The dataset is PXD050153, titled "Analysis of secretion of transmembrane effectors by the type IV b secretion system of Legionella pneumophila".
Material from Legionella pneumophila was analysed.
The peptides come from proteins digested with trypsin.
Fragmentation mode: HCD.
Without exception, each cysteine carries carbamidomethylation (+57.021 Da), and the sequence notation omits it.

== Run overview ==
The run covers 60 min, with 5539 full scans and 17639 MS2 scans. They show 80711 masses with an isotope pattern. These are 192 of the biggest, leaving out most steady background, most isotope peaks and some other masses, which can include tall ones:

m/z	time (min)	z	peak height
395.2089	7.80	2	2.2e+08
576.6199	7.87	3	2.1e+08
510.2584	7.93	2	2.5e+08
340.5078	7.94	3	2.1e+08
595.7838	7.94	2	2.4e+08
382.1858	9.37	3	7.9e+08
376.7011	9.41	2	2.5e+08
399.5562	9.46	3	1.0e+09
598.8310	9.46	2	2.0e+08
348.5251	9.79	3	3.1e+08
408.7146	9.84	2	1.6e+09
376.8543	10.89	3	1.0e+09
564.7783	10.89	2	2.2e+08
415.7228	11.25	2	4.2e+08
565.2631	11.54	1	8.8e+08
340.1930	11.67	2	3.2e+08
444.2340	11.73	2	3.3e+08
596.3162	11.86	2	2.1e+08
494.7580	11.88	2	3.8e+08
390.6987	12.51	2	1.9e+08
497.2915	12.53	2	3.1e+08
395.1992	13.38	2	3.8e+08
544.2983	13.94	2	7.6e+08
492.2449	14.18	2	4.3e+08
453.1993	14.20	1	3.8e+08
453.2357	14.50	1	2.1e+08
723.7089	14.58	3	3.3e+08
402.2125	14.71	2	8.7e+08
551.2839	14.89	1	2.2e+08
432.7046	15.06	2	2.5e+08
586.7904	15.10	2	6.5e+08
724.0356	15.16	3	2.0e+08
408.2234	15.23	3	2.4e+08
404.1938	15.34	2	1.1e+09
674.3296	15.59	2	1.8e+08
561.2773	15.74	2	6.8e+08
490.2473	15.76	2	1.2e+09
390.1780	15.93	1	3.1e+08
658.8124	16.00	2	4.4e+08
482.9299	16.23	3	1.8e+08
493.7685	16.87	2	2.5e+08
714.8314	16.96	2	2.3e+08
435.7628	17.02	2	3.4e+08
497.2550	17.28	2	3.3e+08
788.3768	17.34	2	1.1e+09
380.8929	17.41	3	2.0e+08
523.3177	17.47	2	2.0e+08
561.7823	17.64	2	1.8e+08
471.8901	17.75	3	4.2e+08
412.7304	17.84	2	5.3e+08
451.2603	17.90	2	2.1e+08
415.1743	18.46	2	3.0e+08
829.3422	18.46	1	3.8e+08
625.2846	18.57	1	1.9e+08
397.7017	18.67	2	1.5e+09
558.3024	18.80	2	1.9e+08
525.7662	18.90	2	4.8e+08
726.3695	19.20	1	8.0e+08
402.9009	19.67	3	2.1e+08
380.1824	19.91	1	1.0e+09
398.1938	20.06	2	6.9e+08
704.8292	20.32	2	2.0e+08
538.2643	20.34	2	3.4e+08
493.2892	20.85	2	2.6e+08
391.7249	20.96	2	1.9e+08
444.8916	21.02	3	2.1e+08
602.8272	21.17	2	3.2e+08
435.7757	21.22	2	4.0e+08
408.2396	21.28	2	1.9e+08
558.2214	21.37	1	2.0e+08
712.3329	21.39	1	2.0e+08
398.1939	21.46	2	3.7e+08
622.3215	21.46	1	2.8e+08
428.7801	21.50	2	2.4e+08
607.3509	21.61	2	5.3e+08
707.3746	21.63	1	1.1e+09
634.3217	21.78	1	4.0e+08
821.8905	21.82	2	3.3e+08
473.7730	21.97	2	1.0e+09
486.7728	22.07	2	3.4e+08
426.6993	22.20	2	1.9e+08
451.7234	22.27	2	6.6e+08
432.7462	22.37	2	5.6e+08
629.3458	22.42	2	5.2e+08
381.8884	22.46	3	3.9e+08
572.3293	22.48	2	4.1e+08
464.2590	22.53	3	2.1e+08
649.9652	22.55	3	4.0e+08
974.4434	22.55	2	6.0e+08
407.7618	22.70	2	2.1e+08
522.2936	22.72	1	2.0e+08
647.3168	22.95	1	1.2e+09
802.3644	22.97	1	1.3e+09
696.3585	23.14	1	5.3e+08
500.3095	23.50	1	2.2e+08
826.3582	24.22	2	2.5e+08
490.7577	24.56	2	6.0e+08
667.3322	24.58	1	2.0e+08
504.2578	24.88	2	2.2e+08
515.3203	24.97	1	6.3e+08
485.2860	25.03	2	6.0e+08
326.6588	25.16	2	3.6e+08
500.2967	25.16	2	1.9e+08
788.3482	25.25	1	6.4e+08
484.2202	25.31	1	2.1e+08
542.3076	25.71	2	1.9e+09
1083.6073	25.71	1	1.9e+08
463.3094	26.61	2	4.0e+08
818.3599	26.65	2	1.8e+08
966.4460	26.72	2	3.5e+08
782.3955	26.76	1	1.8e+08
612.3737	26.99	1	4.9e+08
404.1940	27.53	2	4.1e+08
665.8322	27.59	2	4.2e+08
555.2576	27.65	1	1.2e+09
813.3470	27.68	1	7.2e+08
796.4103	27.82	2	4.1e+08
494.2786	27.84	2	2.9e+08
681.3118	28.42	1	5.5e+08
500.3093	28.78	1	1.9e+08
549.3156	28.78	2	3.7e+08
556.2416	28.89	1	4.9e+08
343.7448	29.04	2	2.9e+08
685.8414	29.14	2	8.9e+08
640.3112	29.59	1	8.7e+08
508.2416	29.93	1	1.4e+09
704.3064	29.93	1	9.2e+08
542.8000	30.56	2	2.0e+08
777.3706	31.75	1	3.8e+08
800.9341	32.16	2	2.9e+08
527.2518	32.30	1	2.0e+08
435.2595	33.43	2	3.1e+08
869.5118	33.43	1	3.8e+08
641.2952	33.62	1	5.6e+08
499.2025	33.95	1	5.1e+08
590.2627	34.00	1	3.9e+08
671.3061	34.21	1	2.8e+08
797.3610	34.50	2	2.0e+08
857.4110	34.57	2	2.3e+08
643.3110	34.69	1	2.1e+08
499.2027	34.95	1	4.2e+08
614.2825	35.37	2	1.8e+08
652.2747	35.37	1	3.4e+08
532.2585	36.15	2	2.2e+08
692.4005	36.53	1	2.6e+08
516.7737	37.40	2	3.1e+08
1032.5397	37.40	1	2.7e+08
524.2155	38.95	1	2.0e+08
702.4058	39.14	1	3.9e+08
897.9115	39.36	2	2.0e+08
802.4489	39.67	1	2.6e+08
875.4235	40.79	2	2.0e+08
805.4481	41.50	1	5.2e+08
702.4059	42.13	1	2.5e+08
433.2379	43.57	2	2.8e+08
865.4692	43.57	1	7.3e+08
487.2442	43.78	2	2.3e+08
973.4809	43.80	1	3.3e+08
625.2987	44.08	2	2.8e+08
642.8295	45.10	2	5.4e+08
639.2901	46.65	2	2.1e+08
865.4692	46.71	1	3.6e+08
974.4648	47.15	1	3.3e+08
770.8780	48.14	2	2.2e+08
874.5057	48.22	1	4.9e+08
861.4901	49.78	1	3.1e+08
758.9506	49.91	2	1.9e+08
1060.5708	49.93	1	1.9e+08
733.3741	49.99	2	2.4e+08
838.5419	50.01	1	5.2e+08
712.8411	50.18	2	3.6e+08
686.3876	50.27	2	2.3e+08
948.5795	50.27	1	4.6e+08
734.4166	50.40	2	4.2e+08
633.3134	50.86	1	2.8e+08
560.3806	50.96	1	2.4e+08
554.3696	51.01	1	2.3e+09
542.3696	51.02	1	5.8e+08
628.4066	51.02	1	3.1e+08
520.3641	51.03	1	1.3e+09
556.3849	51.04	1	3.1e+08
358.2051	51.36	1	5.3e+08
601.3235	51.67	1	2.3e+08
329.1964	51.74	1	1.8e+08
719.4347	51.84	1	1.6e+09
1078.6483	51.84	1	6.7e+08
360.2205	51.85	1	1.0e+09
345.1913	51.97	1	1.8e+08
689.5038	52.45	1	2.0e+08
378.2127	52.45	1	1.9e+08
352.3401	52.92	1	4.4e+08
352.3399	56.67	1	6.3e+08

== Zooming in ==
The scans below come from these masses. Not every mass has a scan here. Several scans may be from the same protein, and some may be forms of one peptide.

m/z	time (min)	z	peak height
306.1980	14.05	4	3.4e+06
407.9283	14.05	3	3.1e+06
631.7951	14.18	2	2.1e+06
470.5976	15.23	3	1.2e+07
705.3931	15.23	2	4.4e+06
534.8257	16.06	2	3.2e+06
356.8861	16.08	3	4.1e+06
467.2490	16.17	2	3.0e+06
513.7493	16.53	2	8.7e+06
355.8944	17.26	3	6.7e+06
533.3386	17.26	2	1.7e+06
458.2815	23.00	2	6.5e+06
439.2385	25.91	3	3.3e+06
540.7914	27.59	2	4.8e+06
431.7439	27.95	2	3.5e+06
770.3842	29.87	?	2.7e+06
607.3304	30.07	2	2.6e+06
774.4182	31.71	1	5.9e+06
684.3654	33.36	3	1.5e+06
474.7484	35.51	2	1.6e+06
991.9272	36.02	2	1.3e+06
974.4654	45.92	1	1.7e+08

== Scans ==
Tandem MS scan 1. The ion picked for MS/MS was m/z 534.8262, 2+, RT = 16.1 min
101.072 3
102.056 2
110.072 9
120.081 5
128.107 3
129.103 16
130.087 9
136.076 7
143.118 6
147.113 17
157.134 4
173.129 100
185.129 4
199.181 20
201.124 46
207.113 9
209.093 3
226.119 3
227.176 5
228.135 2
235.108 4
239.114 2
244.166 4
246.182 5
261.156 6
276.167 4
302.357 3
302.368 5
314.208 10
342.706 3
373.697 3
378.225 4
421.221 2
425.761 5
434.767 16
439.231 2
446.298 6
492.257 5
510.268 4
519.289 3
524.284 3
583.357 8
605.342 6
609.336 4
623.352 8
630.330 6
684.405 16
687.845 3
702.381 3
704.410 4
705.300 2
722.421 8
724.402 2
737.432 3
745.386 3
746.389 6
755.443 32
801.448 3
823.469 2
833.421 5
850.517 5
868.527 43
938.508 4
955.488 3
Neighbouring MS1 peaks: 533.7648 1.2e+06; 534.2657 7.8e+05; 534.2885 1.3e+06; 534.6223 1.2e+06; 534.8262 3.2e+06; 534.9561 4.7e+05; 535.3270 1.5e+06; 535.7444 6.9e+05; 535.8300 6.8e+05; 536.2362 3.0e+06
Best hit: SILATHTVVK 0.99
From: Putative copper efflux ATPase (copA2, Q8RNQ3)
Assigned peaks: 110.072 [Imm-H] | 129.103 [y1-H2O] | 130.087 [y1-NH3] | 147.113 [y1] | 157.134 [int. LA-CO] | 173.129 [a2] | 185.129 [int. LA] | 199.181 [int. IL-CO] | 201.124 [b2] | 227.176 [int. IL] | 239.114 [int. TH] | 246.182 [y2] | 314.208 [b3] | 342.706 [y6 2+] | 378.225 [y7 2+] | 425.761 [y8-H2O 2+] | 434.767 [y8 2+] | 439.231 [int. THTV] | 446.298 [y4] | 583.357 [y5] | 605.342 [b6-H2O] | 623.352 [b6] | 684.405 [y6] | 724.402 [b7] | 737.432 [y7-H2O] | 755.443 [y7] | 823.469 [b8] | 850.517 [y8-H2O] | 868.527 [y8]

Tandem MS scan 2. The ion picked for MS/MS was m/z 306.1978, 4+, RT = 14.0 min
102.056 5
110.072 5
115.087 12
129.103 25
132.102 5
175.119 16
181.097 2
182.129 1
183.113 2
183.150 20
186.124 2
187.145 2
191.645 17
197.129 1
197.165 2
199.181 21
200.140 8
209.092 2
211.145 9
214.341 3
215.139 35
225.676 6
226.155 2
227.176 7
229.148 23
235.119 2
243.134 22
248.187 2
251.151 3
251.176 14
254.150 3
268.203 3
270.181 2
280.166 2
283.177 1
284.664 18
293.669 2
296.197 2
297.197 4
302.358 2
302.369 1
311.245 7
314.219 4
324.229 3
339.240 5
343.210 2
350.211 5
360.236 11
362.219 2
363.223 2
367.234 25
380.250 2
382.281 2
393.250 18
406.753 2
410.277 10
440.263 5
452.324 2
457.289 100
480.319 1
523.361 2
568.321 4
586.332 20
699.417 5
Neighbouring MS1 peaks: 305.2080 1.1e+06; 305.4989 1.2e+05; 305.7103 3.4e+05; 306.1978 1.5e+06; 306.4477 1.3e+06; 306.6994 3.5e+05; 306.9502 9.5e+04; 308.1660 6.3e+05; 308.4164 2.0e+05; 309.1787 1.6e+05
Best hit: AKPILIEPGKR 0.98
From: Putative copper efflux ATPase (copA2, Q8RNQ3)
Assigned peaks: 102.056 [Imm-E] | 175.119 [y1] | 182.129 [b2-H2O] | 183.113 [b2-NH3] | 183.150 [int. PI-CO] | 186.124 [int. GK] | 197.129 [b4-NH3 2+] | 199.181 [int. IL-CO] | 200.140 [b2] | 211.145 [int. PI] | 215.139 [int. IE-CO] | 226.155 [int. KP] | 227.176 [int. IL] | 229.148 [y4 2+] | 243.134 [int. IE] | 280.166 [b3-NH3] | 283.177 [int. PGK] | 284.664 [y5-H2O 2+] | 293.669 [y5 2+] | 324.229 [int. PIL] | 339.240 [int. KPI] | 343.210 [y3-NH3] | 350.211 [y6 2+] | 360.236 [y3] | 382.281 [a4] | 393.250 [b4-NH3] | 406.753 [y7 2+] | 410.277 [b4] | 440.263 [y4-NH3] | 452.324 [int. KPIL] | 457.289 [y4] | 523.361 [b5] | 568.321 [y5-H2O] | 586.332 [y5] | 699.417 [y6]

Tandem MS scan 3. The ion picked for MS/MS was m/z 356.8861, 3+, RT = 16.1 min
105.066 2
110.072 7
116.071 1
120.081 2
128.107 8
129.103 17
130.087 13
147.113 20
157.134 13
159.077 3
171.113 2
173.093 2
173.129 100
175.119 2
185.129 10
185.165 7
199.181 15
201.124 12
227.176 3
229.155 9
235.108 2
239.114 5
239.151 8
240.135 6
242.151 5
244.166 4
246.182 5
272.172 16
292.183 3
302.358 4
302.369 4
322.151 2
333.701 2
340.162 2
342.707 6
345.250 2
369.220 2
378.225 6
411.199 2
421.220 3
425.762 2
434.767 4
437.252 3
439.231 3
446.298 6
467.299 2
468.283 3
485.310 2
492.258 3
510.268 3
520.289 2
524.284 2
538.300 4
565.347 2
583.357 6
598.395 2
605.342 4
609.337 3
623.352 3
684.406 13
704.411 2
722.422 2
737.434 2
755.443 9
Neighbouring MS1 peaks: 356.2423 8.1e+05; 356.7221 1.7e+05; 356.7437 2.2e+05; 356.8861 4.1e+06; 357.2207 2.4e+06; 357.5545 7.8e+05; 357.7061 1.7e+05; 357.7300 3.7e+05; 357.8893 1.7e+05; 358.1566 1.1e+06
Same neutral mass as scan 1, at another charge and at about the same time. The peaks in common include that scan's y2, y4, y5, y6, y6 2+, y7, y7 2+ and y8 2+.
Best hit: SILATHTVVK 0.99
From: Putative copper efflux ATPase (copA2, Q8RNQ3)
Assigned peaks: 110.072 [Imm-H] | 129.103 [y1-H2O] | 130.087 [y1-NH3] | 147.113 [y1] | 157.134 [int. LA-CO] | 173.093 [int. AT] | 173.129 [y3 2+] | 185.129 [int. LA] | 199.181 [int. IL-CO] | 201.124 [b2] | 227.176 [int. IL] | 229.155 [y2-NH3] | 239.114 [int. TH] | 246.182 [y2] | 292.183 [y5 2+] | 322.151 [int. THT-H2O] | 333.701 [y6-H2O 2+] | 340.162 [int. THT] | 342.707 [y6 2+] | 345.250 [y3] | 369.220 [y7-H2O 2+] | 378.225 [y7 2+] | 411.199 [int. ATHT] | 425.762 [y8-H2O 2+] | 434.767 [y8 2+] | 437.252 [int. HTVV] | 439.231 [int. THTV] | 446.298 [y4] | 468.283 [b5-H2O] | 565.347 [y5-H2O] | 583.357 [y5] | 605.342 [b6-H2O] | 623.352 [b6] | 684.406 [y6] | 737.434 [y7-H2O] | 755.443 [y7]

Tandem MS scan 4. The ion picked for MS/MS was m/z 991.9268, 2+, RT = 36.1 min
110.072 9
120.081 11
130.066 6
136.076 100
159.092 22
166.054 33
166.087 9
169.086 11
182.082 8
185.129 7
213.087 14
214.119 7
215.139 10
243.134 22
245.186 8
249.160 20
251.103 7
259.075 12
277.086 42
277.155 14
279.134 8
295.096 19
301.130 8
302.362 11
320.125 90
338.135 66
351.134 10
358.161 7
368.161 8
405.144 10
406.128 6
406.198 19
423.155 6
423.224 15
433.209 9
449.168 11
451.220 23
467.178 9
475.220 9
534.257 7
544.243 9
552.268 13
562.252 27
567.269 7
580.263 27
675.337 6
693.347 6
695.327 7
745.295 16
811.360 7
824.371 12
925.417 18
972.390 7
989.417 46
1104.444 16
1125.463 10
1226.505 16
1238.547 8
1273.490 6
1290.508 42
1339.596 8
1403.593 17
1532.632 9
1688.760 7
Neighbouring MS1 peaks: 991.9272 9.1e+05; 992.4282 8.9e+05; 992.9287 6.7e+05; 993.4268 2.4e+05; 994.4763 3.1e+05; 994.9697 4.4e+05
Best hit: SSYIELGEDPFHNAQEM[Oxidation] 0.99
From: Putative copper efflux ATPase (copA2, Q8RNQ3)
Assigned peaks: 110.072 [Imm-H] | 120.081 [Imm-F] | 136.076 [Imm-Y] | 166.054 [y1] | 213.087 [int. DP] | 215.139 [int. IE-CO] | 243.134 [int. IE] | 249.160 [int. YI-CO] | 251.103 [int. SY] | 277.086 [y2-H2O] | 277.155 [int. YI] | 295.096 [y2] | 320.125 [b3-H2O] | 338.135 [b3] | 405.144 [y3-H2O] | 406.128 [y3-NH3] | 406.198 [int. YIE] | 423.155 [y3] | 423.224 [a4] | 433.209 [b4-H2O] | 451.220 [b4] | 552.268 [a5] | 562.252 [b5-H2O] | 567.269 [int. PFHNA] | 580.263 [b5] | 675.337 [b6-H2O] | 693.347 [b6] | 695.327 [int. PFHNAQ] | 745.295 [y6] | 925.417 [y8-CH4SO] | 972.390 [y8-NH3] | 989.417 [y8] | 1104.444 [y9] | 1226.505 [y11-CH4SO] | 1273.490 [y11-NH3] | 1290.508 [y11] | 1339.596 [y12-CH4SO] | 1403.593 [y12] | 1532.632 [y13] | 1688.760 [b15]

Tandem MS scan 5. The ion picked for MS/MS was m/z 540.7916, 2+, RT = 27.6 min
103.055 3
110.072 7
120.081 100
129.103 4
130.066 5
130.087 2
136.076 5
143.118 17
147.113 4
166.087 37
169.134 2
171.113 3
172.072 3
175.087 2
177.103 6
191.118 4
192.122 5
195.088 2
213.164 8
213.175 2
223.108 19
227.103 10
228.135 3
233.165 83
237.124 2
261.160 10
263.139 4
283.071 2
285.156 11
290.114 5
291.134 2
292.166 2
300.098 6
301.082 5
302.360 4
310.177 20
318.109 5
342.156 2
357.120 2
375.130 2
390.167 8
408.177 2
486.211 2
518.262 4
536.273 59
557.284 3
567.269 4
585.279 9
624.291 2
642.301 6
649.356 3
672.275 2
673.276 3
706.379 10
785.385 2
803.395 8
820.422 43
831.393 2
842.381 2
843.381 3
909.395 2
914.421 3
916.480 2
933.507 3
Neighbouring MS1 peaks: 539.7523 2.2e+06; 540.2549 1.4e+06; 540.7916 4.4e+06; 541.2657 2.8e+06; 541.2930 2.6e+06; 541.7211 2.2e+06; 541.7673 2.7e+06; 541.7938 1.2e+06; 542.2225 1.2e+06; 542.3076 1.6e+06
Best hit: FINGLPEYK 0.99
From: Putative copper efflux ATPase (copA2, Q8RNQ3)
Assigned peaks: 120.081 [Imm-F] | 129.103 [y1-H2O] | 130.087 [y1-NH3] | 136.076 [Imm-Y] | 143.118 [int. GL-CO] | 147.113 [y1] | 171.113 [int. GL] | 172.072 [int. NG] | 227.103 [int. PE] | 228.135 [int. IN] | 233.165 [a2] | 261.160 [b2] | 285.156 [int. ING] | 292.166 [y2-H2O] | 310.177 [y2] | 390.167 [int. PEY] | 518.262 [y4-H2O] | 536.273 [y4] | 649.356 [y5] | 706.379 [y6] | 803.395 [y7-NH3] | 820.422 [y7] | 916.480 [y8-NH3] | 933.507 [y8]

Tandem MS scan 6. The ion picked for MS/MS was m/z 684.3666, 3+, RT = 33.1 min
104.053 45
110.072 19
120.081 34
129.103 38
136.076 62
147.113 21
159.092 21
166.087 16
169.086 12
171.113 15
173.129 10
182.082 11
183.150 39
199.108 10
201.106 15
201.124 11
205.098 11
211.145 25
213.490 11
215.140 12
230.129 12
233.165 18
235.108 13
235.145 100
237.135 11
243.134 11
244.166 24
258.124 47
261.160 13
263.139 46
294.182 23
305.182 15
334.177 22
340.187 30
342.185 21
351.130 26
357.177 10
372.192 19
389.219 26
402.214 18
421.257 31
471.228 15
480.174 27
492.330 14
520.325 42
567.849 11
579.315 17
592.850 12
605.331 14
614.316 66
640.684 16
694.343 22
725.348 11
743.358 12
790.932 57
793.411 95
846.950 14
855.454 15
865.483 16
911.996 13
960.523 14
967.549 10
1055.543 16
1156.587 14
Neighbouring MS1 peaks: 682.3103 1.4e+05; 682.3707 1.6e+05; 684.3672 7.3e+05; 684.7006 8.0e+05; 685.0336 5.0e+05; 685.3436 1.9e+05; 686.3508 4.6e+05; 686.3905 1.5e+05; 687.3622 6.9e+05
Best hit: MPIEPTIIGDKIEPPDSAK 0.99
From: Putative copper efflux ATPase (copA2, Q8RNQ3)
Assigned peaks: 104.053 [Imm-M] | 129.103 [y1-H2O] | 147.113 [y1] | 201.106 [a2] | 201.124 [y2-NH3] | 305.182 [y3] | 340.187 [int. PIE] | 342.185 [b3] | 471.228 [b4] | 614.316 [y6] | 640.684 [y18 3+] | 725.348 [y7-H2O] | 743.358 [y7] | 790.932 [y15 2+] | 855.454 [y16 2+] | 911.996 [y17 2+] | 960.523 [y18 2+] | 1156.587 [y11]

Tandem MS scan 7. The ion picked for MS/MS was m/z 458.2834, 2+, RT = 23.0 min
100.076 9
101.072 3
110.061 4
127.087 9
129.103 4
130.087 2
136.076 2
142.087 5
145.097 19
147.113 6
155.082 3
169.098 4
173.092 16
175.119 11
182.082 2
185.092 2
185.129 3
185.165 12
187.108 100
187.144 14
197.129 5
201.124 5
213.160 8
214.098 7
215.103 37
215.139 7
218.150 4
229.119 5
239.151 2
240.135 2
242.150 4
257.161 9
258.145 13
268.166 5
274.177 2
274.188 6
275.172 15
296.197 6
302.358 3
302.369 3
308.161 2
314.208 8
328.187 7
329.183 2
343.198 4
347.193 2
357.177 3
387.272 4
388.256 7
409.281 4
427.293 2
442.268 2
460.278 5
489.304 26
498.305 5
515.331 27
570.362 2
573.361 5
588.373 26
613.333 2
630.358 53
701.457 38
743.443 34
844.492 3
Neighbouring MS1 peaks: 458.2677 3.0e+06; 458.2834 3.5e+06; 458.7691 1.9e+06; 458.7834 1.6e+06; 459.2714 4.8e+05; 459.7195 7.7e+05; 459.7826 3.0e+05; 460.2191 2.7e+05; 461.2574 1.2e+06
Best hit: DVLVTIQK 0.90
From: Putative copper efflux ATPase (copA2, Q8RNQ3)
Assigned peaks: 101.072 [Imm-Q] | 129.103 [y1-H2O] | 130.087 [y1-NH3] | 147.113 [y1] | 185.165 [int. VL-CO] | 187.108 [a2] | 187.144 [int. TI-CO] | 197.129 [int. TI-H2O] | 201.124 [int. VT] | 213.160 [int. VL] | 215.103 [b2] | 215.139 [int. TI] | 242.150 [int. IQ] | 257.161 [y2-H2O] | 258.145 [y2-NH3] | 275.172 [y2] | 296.197 [int. LVT-H2O] | 314.208 [int. LVT] | 328.187 [b3] | 343.198 [int. TIQ] | 388.256 [y3] | 427.293 [int. LVTI] | 442.268 [int. VTIQ] | 489.304 [y4] | 570.362 [y5-H2O] | 588.373 [y5] | 701.457 [y6]

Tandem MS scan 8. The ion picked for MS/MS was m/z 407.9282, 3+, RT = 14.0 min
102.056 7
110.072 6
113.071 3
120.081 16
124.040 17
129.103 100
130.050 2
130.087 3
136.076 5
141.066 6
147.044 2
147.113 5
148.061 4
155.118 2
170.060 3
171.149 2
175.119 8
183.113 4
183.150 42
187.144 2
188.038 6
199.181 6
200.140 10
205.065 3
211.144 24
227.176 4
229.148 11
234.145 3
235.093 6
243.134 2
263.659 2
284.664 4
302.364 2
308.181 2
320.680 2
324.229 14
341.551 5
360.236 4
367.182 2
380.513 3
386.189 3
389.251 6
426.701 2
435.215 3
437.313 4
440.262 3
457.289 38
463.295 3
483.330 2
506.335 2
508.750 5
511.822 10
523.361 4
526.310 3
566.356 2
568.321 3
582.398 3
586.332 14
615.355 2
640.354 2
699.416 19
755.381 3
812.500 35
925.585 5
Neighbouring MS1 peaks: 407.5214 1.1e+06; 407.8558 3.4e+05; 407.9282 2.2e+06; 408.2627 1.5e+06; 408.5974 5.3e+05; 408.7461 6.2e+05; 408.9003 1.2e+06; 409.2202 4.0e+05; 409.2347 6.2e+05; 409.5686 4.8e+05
The same neutral mass as scan 2, in a different charge state and at about the same time. Shared peaks include that scan's b2, b5, y1, y3, y4, y4 2+, y5 and y6.
Best hit: AKPILIEPGKR 0.99
From: Putative copper efflux ATPase (copA2, Q8RNQ3)
Assigned peaks: 102.056 [Imm-E] | 175.119 [y1] | 183.113 [b2-NH3] | 200.140 [b2] | 229.148 [y4 2+] | 284.664 [y5-H2O 2+] | 324.229 [int. PIL] | 341.551 [y9 3+] | 360.236 [y3] | 437.313 [int. PILI] | 440.262 [y4-NH3] | 457.289 [y4] | 463.295 [y8 2+] | 506.335 [b5-NH3] | 511.822 [y9 2+] | 523.361 [b5] | 566.356 [int. PILIE] | 568.321 [y5-H2O] | 586.332 [y5] | 699.416 [y6] | 812.500 [y7] | 925.585 [y8]

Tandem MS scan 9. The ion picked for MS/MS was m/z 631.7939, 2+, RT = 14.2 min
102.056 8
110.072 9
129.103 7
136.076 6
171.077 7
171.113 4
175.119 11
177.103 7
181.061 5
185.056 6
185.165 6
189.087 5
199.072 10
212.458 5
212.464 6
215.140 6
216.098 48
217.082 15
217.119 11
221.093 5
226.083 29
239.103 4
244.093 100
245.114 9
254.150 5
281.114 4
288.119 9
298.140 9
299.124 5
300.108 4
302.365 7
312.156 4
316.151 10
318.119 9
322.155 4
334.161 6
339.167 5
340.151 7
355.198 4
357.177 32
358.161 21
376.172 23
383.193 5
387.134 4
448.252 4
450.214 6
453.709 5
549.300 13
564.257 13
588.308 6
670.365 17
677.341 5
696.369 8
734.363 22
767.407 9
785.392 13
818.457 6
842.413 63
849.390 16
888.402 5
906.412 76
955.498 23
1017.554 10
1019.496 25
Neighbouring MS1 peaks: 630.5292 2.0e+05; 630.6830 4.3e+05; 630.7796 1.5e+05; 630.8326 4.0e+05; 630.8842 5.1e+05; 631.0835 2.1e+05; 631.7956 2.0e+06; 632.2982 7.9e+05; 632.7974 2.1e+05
Best hit: NEIGN[Deamidated]GLNQM[Oxidation]R 0.99
From: Putative copper efflux ATPase (copA2, Q8RNQ3)
Assigned peaks: 102.056 [Imm-E] | 171.113 [int. IG] | 175.119 [y1] | 216.098 [a2] | 226.083 [b2-H2O] | 244.093 [b2] | 322.155 [y2] | 339.167 [b3-H2O] | 340.151 [b3-NH3] | 357.177 [b3] | 450.214 [y3] | 453.709 [y8 2+] | 564.257 [y4] | 670.365 [y6-CH4SO] | 677.341 [y5] | 734.363 [y6] | 785.392 [y7-CH4SO] | 842.413 [y8-CH4SO] | 849.390 [y7] | 906.412 [y8] | 955.498 [y9-CH4SO] | 1019.496 [y9]

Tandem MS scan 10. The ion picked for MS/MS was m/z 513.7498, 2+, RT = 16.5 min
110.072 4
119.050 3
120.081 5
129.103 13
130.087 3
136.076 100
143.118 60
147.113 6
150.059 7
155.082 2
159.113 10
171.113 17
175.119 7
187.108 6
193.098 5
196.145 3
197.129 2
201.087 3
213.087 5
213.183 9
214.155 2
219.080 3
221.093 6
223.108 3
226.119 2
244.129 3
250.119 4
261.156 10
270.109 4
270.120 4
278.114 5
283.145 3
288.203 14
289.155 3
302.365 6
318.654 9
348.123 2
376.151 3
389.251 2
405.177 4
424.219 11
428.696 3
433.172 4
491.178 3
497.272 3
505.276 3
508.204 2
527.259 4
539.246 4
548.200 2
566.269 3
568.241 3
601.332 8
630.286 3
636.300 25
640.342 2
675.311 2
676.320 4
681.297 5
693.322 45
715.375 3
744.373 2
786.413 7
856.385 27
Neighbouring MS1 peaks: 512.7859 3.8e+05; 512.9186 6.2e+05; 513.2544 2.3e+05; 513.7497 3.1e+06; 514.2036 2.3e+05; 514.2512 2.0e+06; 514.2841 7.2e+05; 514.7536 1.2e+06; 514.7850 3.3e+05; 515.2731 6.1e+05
Best hit: GLYGPDYNK 0.99
From: Putative copper efflux ATPase (copA2, Q8RNQ3)
Assigned peaks: 129.103 [y1-H2O] | 130.087 [y1-NH3] | 136.076 [Imm-Y] | 143.118 [a2] | 147.113 [y1] | 155.082 [int. GP] | 171.113 [b2] | 193.098 [int. YG-CO] | 213.087 [int. PD] | 221.093 [int. YG] | 244.129 [y2-NH3] | 250.119 [int. YN-CO] | 261.156 [y2] | 270.109 [int. GPD] | 278.114 [int. YN] | 318.654 [y5 2+] | 376.151 [int. PDY] | 424.219 [y3] | 428.696 [y7 2+] | 433.172 [int. YGPD] | 539.246 [y4] | 636.300 [y5] | 675.311 [y6-H2O] | 693.322 [y6] | 856.385 [y7]

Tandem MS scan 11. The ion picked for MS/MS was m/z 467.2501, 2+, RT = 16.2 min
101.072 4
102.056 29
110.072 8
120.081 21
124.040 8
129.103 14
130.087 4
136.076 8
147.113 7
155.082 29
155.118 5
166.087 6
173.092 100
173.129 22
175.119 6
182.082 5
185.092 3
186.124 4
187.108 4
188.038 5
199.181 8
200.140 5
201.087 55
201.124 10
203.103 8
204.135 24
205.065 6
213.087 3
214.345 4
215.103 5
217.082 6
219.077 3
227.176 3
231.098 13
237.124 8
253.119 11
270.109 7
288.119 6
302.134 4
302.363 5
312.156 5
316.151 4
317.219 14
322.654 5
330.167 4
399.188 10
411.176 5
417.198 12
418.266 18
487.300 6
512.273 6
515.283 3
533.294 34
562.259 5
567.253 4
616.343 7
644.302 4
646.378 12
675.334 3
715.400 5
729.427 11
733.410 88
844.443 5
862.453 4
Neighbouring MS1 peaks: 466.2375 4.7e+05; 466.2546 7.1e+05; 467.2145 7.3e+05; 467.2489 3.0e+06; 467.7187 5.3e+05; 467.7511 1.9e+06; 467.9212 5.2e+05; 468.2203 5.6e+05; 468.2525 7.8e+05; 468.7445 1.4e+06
Best hit: AESIDTLGK 0.99
From: Putative copper efflux ATPase (copA2, Q8RNQ3)
Assigned peaks: 102.056 [Imm-E] | 129.103 [y1-H2O] | 130.087 [y1-NH3] | 147.113 [y1] | 173.092 [a2] | 186.124 [y2-H2O] | 187.108 [y2-NH3] | 201.087 [b2] | 201.124 [y4-NH3 2+] | 204.135 [y2] | 217.082 [int. ES] | 270.109 [b3-H2O] | 288.119 [b3] | 312.156 [int. ESI-H2O] | 316.151 [int. SID] | 317.219 [y3] | 330.167 [int. ESI] | 417.198 [int. SIDT] | 418.266 [y4] | 515.283 [y5-H2O] | 533.294 [y5] | 646.378 [y6] | 715.400 [y7-H2O] | 733.410 [y7] | 844.443 [y8-H2O] | 862.453 [y8]

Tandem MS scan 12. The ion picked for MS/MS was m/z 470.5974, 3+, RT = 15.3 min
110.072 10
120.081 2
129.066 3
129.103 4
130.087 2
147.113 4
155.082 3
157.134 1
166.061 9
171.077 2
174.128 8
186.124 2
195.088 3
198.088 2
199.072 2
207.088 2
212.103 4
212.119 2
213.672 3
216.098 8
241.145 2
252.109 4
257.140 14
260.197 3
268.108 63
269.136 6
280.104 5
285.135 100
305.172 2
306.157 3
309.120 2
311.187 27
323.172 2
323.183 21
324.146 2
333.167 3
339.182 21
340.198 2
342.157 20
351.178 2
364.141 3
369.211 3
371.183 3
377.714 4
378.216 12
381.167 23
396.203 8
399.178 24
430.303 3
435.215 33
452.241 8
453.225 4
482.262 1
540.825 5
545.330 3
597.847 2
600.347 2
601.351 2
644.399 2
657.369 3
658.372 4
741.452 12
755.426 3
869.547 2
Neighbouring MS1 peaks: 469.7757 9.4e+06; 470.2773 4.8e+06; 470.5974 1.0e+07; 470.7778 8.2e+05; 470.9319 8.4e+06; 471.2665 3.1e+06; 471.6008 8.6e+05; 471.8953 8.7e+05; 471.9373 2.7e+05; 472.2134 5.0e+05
Best hit: TNNPNKPVDGIIK 0.90
From: Putative copper efflux ATPase (copA2, Q8RNQ3)
Assigned peaks: 129.103 [y1-H2O] | 130.087 [y1-NH3] | 147.113 [y1] | 198.088 [b2-H2O] | 199.072 [b2-NH3] | 216.098 [b2] | 260.197 [y2] | 430.303 [y4] | 540.825 [y10 2+] | 545.330 [y5] | 597.847 [y11 2+] | 644.399 [y6] | 741.452 [y7] | 869.547 [y8]

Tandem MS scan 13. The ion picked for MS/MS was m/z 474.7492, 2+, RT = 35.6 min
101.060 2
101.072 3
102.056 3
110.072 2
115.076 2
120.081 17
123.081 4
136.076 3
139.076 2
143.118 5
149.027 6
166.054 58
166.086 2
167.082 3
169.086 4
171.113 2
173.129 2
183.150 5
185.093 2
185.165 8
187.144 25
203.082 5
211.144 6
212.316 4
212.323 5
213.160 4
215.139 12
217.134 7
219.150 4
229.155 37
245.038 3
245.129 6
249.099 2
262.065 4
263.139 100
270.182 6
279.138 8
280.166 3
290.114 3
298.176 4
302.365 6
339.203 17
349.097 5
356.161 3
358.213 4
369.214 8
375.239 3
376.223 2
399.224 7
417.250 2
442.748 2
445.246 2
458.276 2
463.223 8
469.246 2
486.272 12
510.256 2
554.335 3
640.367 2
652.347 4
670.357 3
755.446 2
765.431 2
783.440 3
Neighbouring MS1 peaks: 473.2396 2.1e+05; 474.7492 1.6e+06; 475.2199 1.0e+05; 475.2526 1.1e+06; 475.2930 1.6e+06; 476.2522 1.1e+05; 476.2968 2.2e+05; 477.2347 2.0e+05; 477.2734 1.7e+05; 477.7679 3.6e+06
Best hit: FPLQPSLM[Oxidation] 0.99
From: Putative copper efflux ATPase (copA2, Q8RNQ3)
Assigned peaks: 101.072 [Imm-Q] | 102.056 [y1-CH4SO] | 120.081 [Imm-F] | 166.054 [y1] | 215.139 [y2-CH4SO] | 217.134 [a2] | 245.129 [b2] | 279.138 [y2] | 280.166 [int. PSL-H2O] | 298.176 [int. PSL] | 339.203 [int. PLQ] | 358.213 [b3] | 399.224 [y4-CH4SO] | 442.748 [parent-CH4SO 2+] | 458.276 [a4] | 463.223 [y4] | 469.246 [b4-NH3] | 486.272 [b4] | 640.367 [y6-CH4SO] | 652.347 [b6-H2O] | 670.357 [b6] | 755.446 [a7] | 765.431 [b7-H2O] | 783.440 [b7]

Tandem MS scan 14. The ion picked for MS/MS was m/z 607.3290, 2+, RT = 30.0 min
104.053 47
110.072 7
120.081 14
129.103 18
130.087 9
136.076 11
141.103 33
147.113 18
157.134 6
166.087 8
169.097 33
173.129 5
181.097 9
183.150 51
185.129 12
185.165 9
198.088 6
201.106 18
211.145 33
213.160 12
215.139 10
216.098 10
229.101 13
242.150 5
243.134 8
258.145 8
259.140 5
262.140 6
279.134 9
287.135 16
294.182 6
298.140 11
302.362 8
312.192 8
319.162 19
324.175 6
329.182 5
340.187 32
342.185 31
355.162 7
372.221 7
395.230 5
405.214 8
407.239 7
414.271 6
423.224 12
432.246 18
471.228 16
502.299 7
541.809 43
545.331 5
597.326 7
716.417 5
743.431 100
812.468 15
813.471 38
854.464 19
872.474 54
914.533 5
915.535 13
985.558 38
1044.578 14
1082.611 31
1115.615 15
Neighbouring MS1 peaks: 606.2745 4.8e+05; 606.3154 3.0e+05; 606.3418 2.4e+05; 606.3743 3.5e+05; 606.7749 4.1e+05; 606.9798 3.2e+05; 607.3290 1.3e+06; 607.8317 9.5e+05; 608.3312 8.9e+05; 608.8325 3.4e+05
Against scan 6, this peptide measures about 837.43 Da lighter. Recurring here: scan 6's b3, b4 and y1. Moved by the same mass, divided by the ion's charge: that scan's y11 to 319.162 (y3 here), y15 2+ to 372.221 (y7 2+ here), y18 2+ to 541.809 (y10 2+ here).
Best hit: MPIEPTIIGDK 0.99
From: Putative copper efflux ATPase (copA2, Q8RNQ3)
Assigned peaks: 104.053 [Imm-M] | 129.103 [y1-H2O] | 130.087 [y1-NH3] | 147.113 [y1] | 183.150 [int. PI-CO] | 201.106 [a2] | 211.145 [int. PI] | 215.139 [int. TI] | 229.101 [b2] | 243.134 [int. IE] | 262.140 [y2] | 294.182 [int. PTI-H2O] | 312.192 [int. PTI] | 319.162 [y3] | 324.175 [b3-H2O] | 340.187 [int. PIE] | 342.185 [b3] | 372.221 [y7 2+] | 432.246 [y4] | 471.228 [b4] | 541.809 [y10 2+] | 545.331 [y5] | 597.326 [int. PTIIGD] | 743.431 [y7] | 854.464 [y8-H2O] | 872.474 [y8] | 985.558 [y9] | 1082.611 [y10]

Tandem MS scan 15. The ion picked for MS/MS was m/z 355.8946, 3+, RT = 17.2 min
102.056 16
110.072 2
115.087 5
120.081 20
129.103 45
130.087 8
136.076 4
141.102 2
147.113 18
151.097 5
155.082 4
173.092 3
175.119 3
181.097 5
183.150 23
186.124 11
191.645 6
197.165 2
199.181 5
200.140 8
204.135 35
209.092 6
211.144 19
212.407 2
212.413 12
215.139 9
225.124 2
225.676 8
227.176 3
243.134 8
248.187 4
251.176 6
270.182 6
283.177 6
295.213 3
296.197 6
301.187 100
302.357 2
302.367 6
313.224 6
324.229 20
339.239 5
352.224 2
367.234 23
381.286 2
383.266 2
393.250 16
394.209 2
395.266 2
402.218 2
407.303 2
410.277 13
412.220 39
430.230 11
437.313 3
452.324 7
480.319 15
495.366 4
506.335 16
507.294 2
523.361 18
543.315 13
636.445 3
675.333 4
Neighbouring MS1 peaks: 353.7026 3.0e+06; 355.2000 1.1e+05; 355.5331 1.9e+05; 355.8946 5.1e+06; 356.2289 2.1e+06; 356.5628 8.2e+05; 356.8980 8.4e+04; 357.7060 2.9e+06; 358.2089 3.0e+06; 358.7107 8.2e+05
Compared with scan 2, the neutral mass is about 156.10 Da lighter. Recurring here: scan 2's b2, b4 and b5. Shifted by that mass, divided by the ion's charge: scan 2's y3 to 204.135 (y2 here), y4 to 301.187 (y3 here), y4 2+ to 151.097 (y3 2+ here), y5 to 430.230 (y4 here), y6 to 543.315 (y5 here).
Best hit: AKPILIEPGK 0.98
From: Putative copper efflux ATPase (copA2, Q8RNQ3)
Assigned peaks: 102.056 [Imm-E] | 129.103 [y1-H2O] | 130.087 [y1-NH3] | 147.113 [y1] | 151.097 [y3 2+] | 155.082 [int. PG] | 183.150 [int. PI-CO] | 186.124 [y2-H2O] | 199.181 [int. IL-CO] | 200.140 [b2] | 204.135 [y2] | 211.144 [int. PI] | 215.139 [int. IE-CO] | 225.124 [int. IE-H2O] | 227.176 [int. IL] | 243.134 [int. IE] | 283.177 [y3-H2O] | 301.187 [y3] | 324.229 [int. PIL] | 339.239 [int. KPI] | 393.250 [b4-NH3] | 410.277 [b4] | 412.220 [y4-H2O] | 430.230 [y4] | 437.313 [int. PILI] | 452.324 [int. KPIL] | 495.366 [a5] | 506.335 [b5-NH3] | 523.361 [b5] | 543.315 [y5] | 636.445 [b6]

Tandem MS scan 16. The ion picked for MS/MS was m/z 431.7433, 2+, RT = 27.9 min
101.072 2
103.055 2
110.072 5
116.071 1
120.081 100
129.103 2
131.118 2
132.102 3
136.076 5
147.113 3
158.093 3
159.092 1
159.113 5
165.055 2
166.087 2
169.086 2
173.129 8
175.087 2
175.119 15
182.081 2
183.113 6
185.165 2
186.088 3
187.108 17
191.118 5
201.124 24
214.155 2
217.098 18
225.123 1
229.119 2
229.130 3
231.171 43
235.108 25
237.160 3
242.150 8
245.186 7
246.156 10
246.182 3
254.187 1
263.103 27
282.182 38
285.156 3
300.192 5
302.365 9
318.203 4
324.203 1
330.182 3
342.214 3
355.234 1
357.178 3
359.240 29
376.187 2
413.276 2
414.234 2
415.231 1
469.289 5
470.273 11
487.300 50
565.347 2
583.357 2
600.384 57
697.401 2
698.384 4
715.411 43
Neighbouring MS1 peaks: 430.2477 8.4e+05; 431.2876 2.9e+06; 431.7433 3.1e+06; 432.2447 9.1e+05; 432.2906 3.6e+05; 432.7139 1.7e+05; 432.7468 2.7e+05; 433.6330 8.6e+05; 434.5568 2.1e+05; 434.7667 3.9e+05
Best hit: FDIQLAR 0.99
From: Putative copper efflux ATPase (copA2, Q8RNQ3)
Assigned peaks: 101.072 [Imm-Q] | 120.081 [Imm-F] | 158.093 [y1-NH3] | 175.119 [y1] | 201.124 [int. DI-CO] | 214.155 [int. IQ-CO] | 229.119 [int. DI] | 229.130 [y2-NH3] | 235.108 [a2] | 242.150 [int. IQ] | 246.156 [y2] | 263.103 [b2] | 342.214 [y3-NH3] | 355.234 [int. IQL] | 357.178 [int. DIQ] | 359.240 [y3] | 376.187 [b3] | 469.289 [y4-H2O] | 470.273 [y4-NH3] | 487.300 [y4] | 583.357 [y5-NH3] | 600.384 [y5] | 697.401 [y6-H2O] | 698.384 [y6-NH3] | 715.411 [y6]

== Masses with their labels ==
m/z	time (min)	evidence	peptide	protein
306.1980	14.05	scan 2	AKPILIEPGKR	copA2
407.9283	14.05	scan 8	AKPILIEPGKR	copA2
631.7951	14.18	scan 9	NEIGN[Deamidated]GLNQM[Oxidation]R	copA2
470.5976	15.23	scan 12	TNNPNKPVDGIIK	copA2
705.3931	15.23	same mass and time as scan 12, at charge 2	TNNPNKPVDGIIK	copA2
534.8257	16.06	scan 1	SILATHTVVK	copA2
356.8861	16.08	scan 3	SILATHTVVK	copA2
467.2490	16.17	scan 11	AESIDTLGK	copA2
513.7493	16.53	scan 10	GLYGPDYNK	copA2
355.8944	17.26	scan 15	AKPILIEPGK	copA2
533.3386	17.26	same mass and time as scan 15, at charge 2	AKPILIEPGK	copA2
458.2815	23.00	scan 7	DVLVTIQK	copA2
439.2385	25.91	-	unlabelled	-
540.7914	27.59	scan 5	FINGLPEYK	copA2
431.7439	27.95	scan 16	FDIQLAR	copA2
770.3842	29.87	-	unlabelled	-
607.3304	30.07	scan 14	MPIEPTIIGDK	copA2
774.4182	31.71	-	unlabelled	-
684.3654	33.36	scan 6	MPIEPTIIGDKIEPPDSAK	copA2
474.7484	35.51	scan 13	FPLQPSLM[Oxidation]	copA2
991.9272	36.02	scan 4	SSYIELGEDPFHNAQEM[Oxidation]	copA2
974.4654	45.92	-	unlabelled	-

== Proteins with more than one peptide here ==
- Scans 1, 2, 3, 4, 5, 6, 7, 8, 9, 10, 11, 12, 13, 14, 15 and 16: 14 peptides of Putative copper efflux ATPase (copA2, Q8RNQ3). These scans cover residues 272-279, 391-398, 406-414, 649-667, 684-696, 709-728, 860-876, 880-888, 966-972 and 988-1008 of its 1060 residues.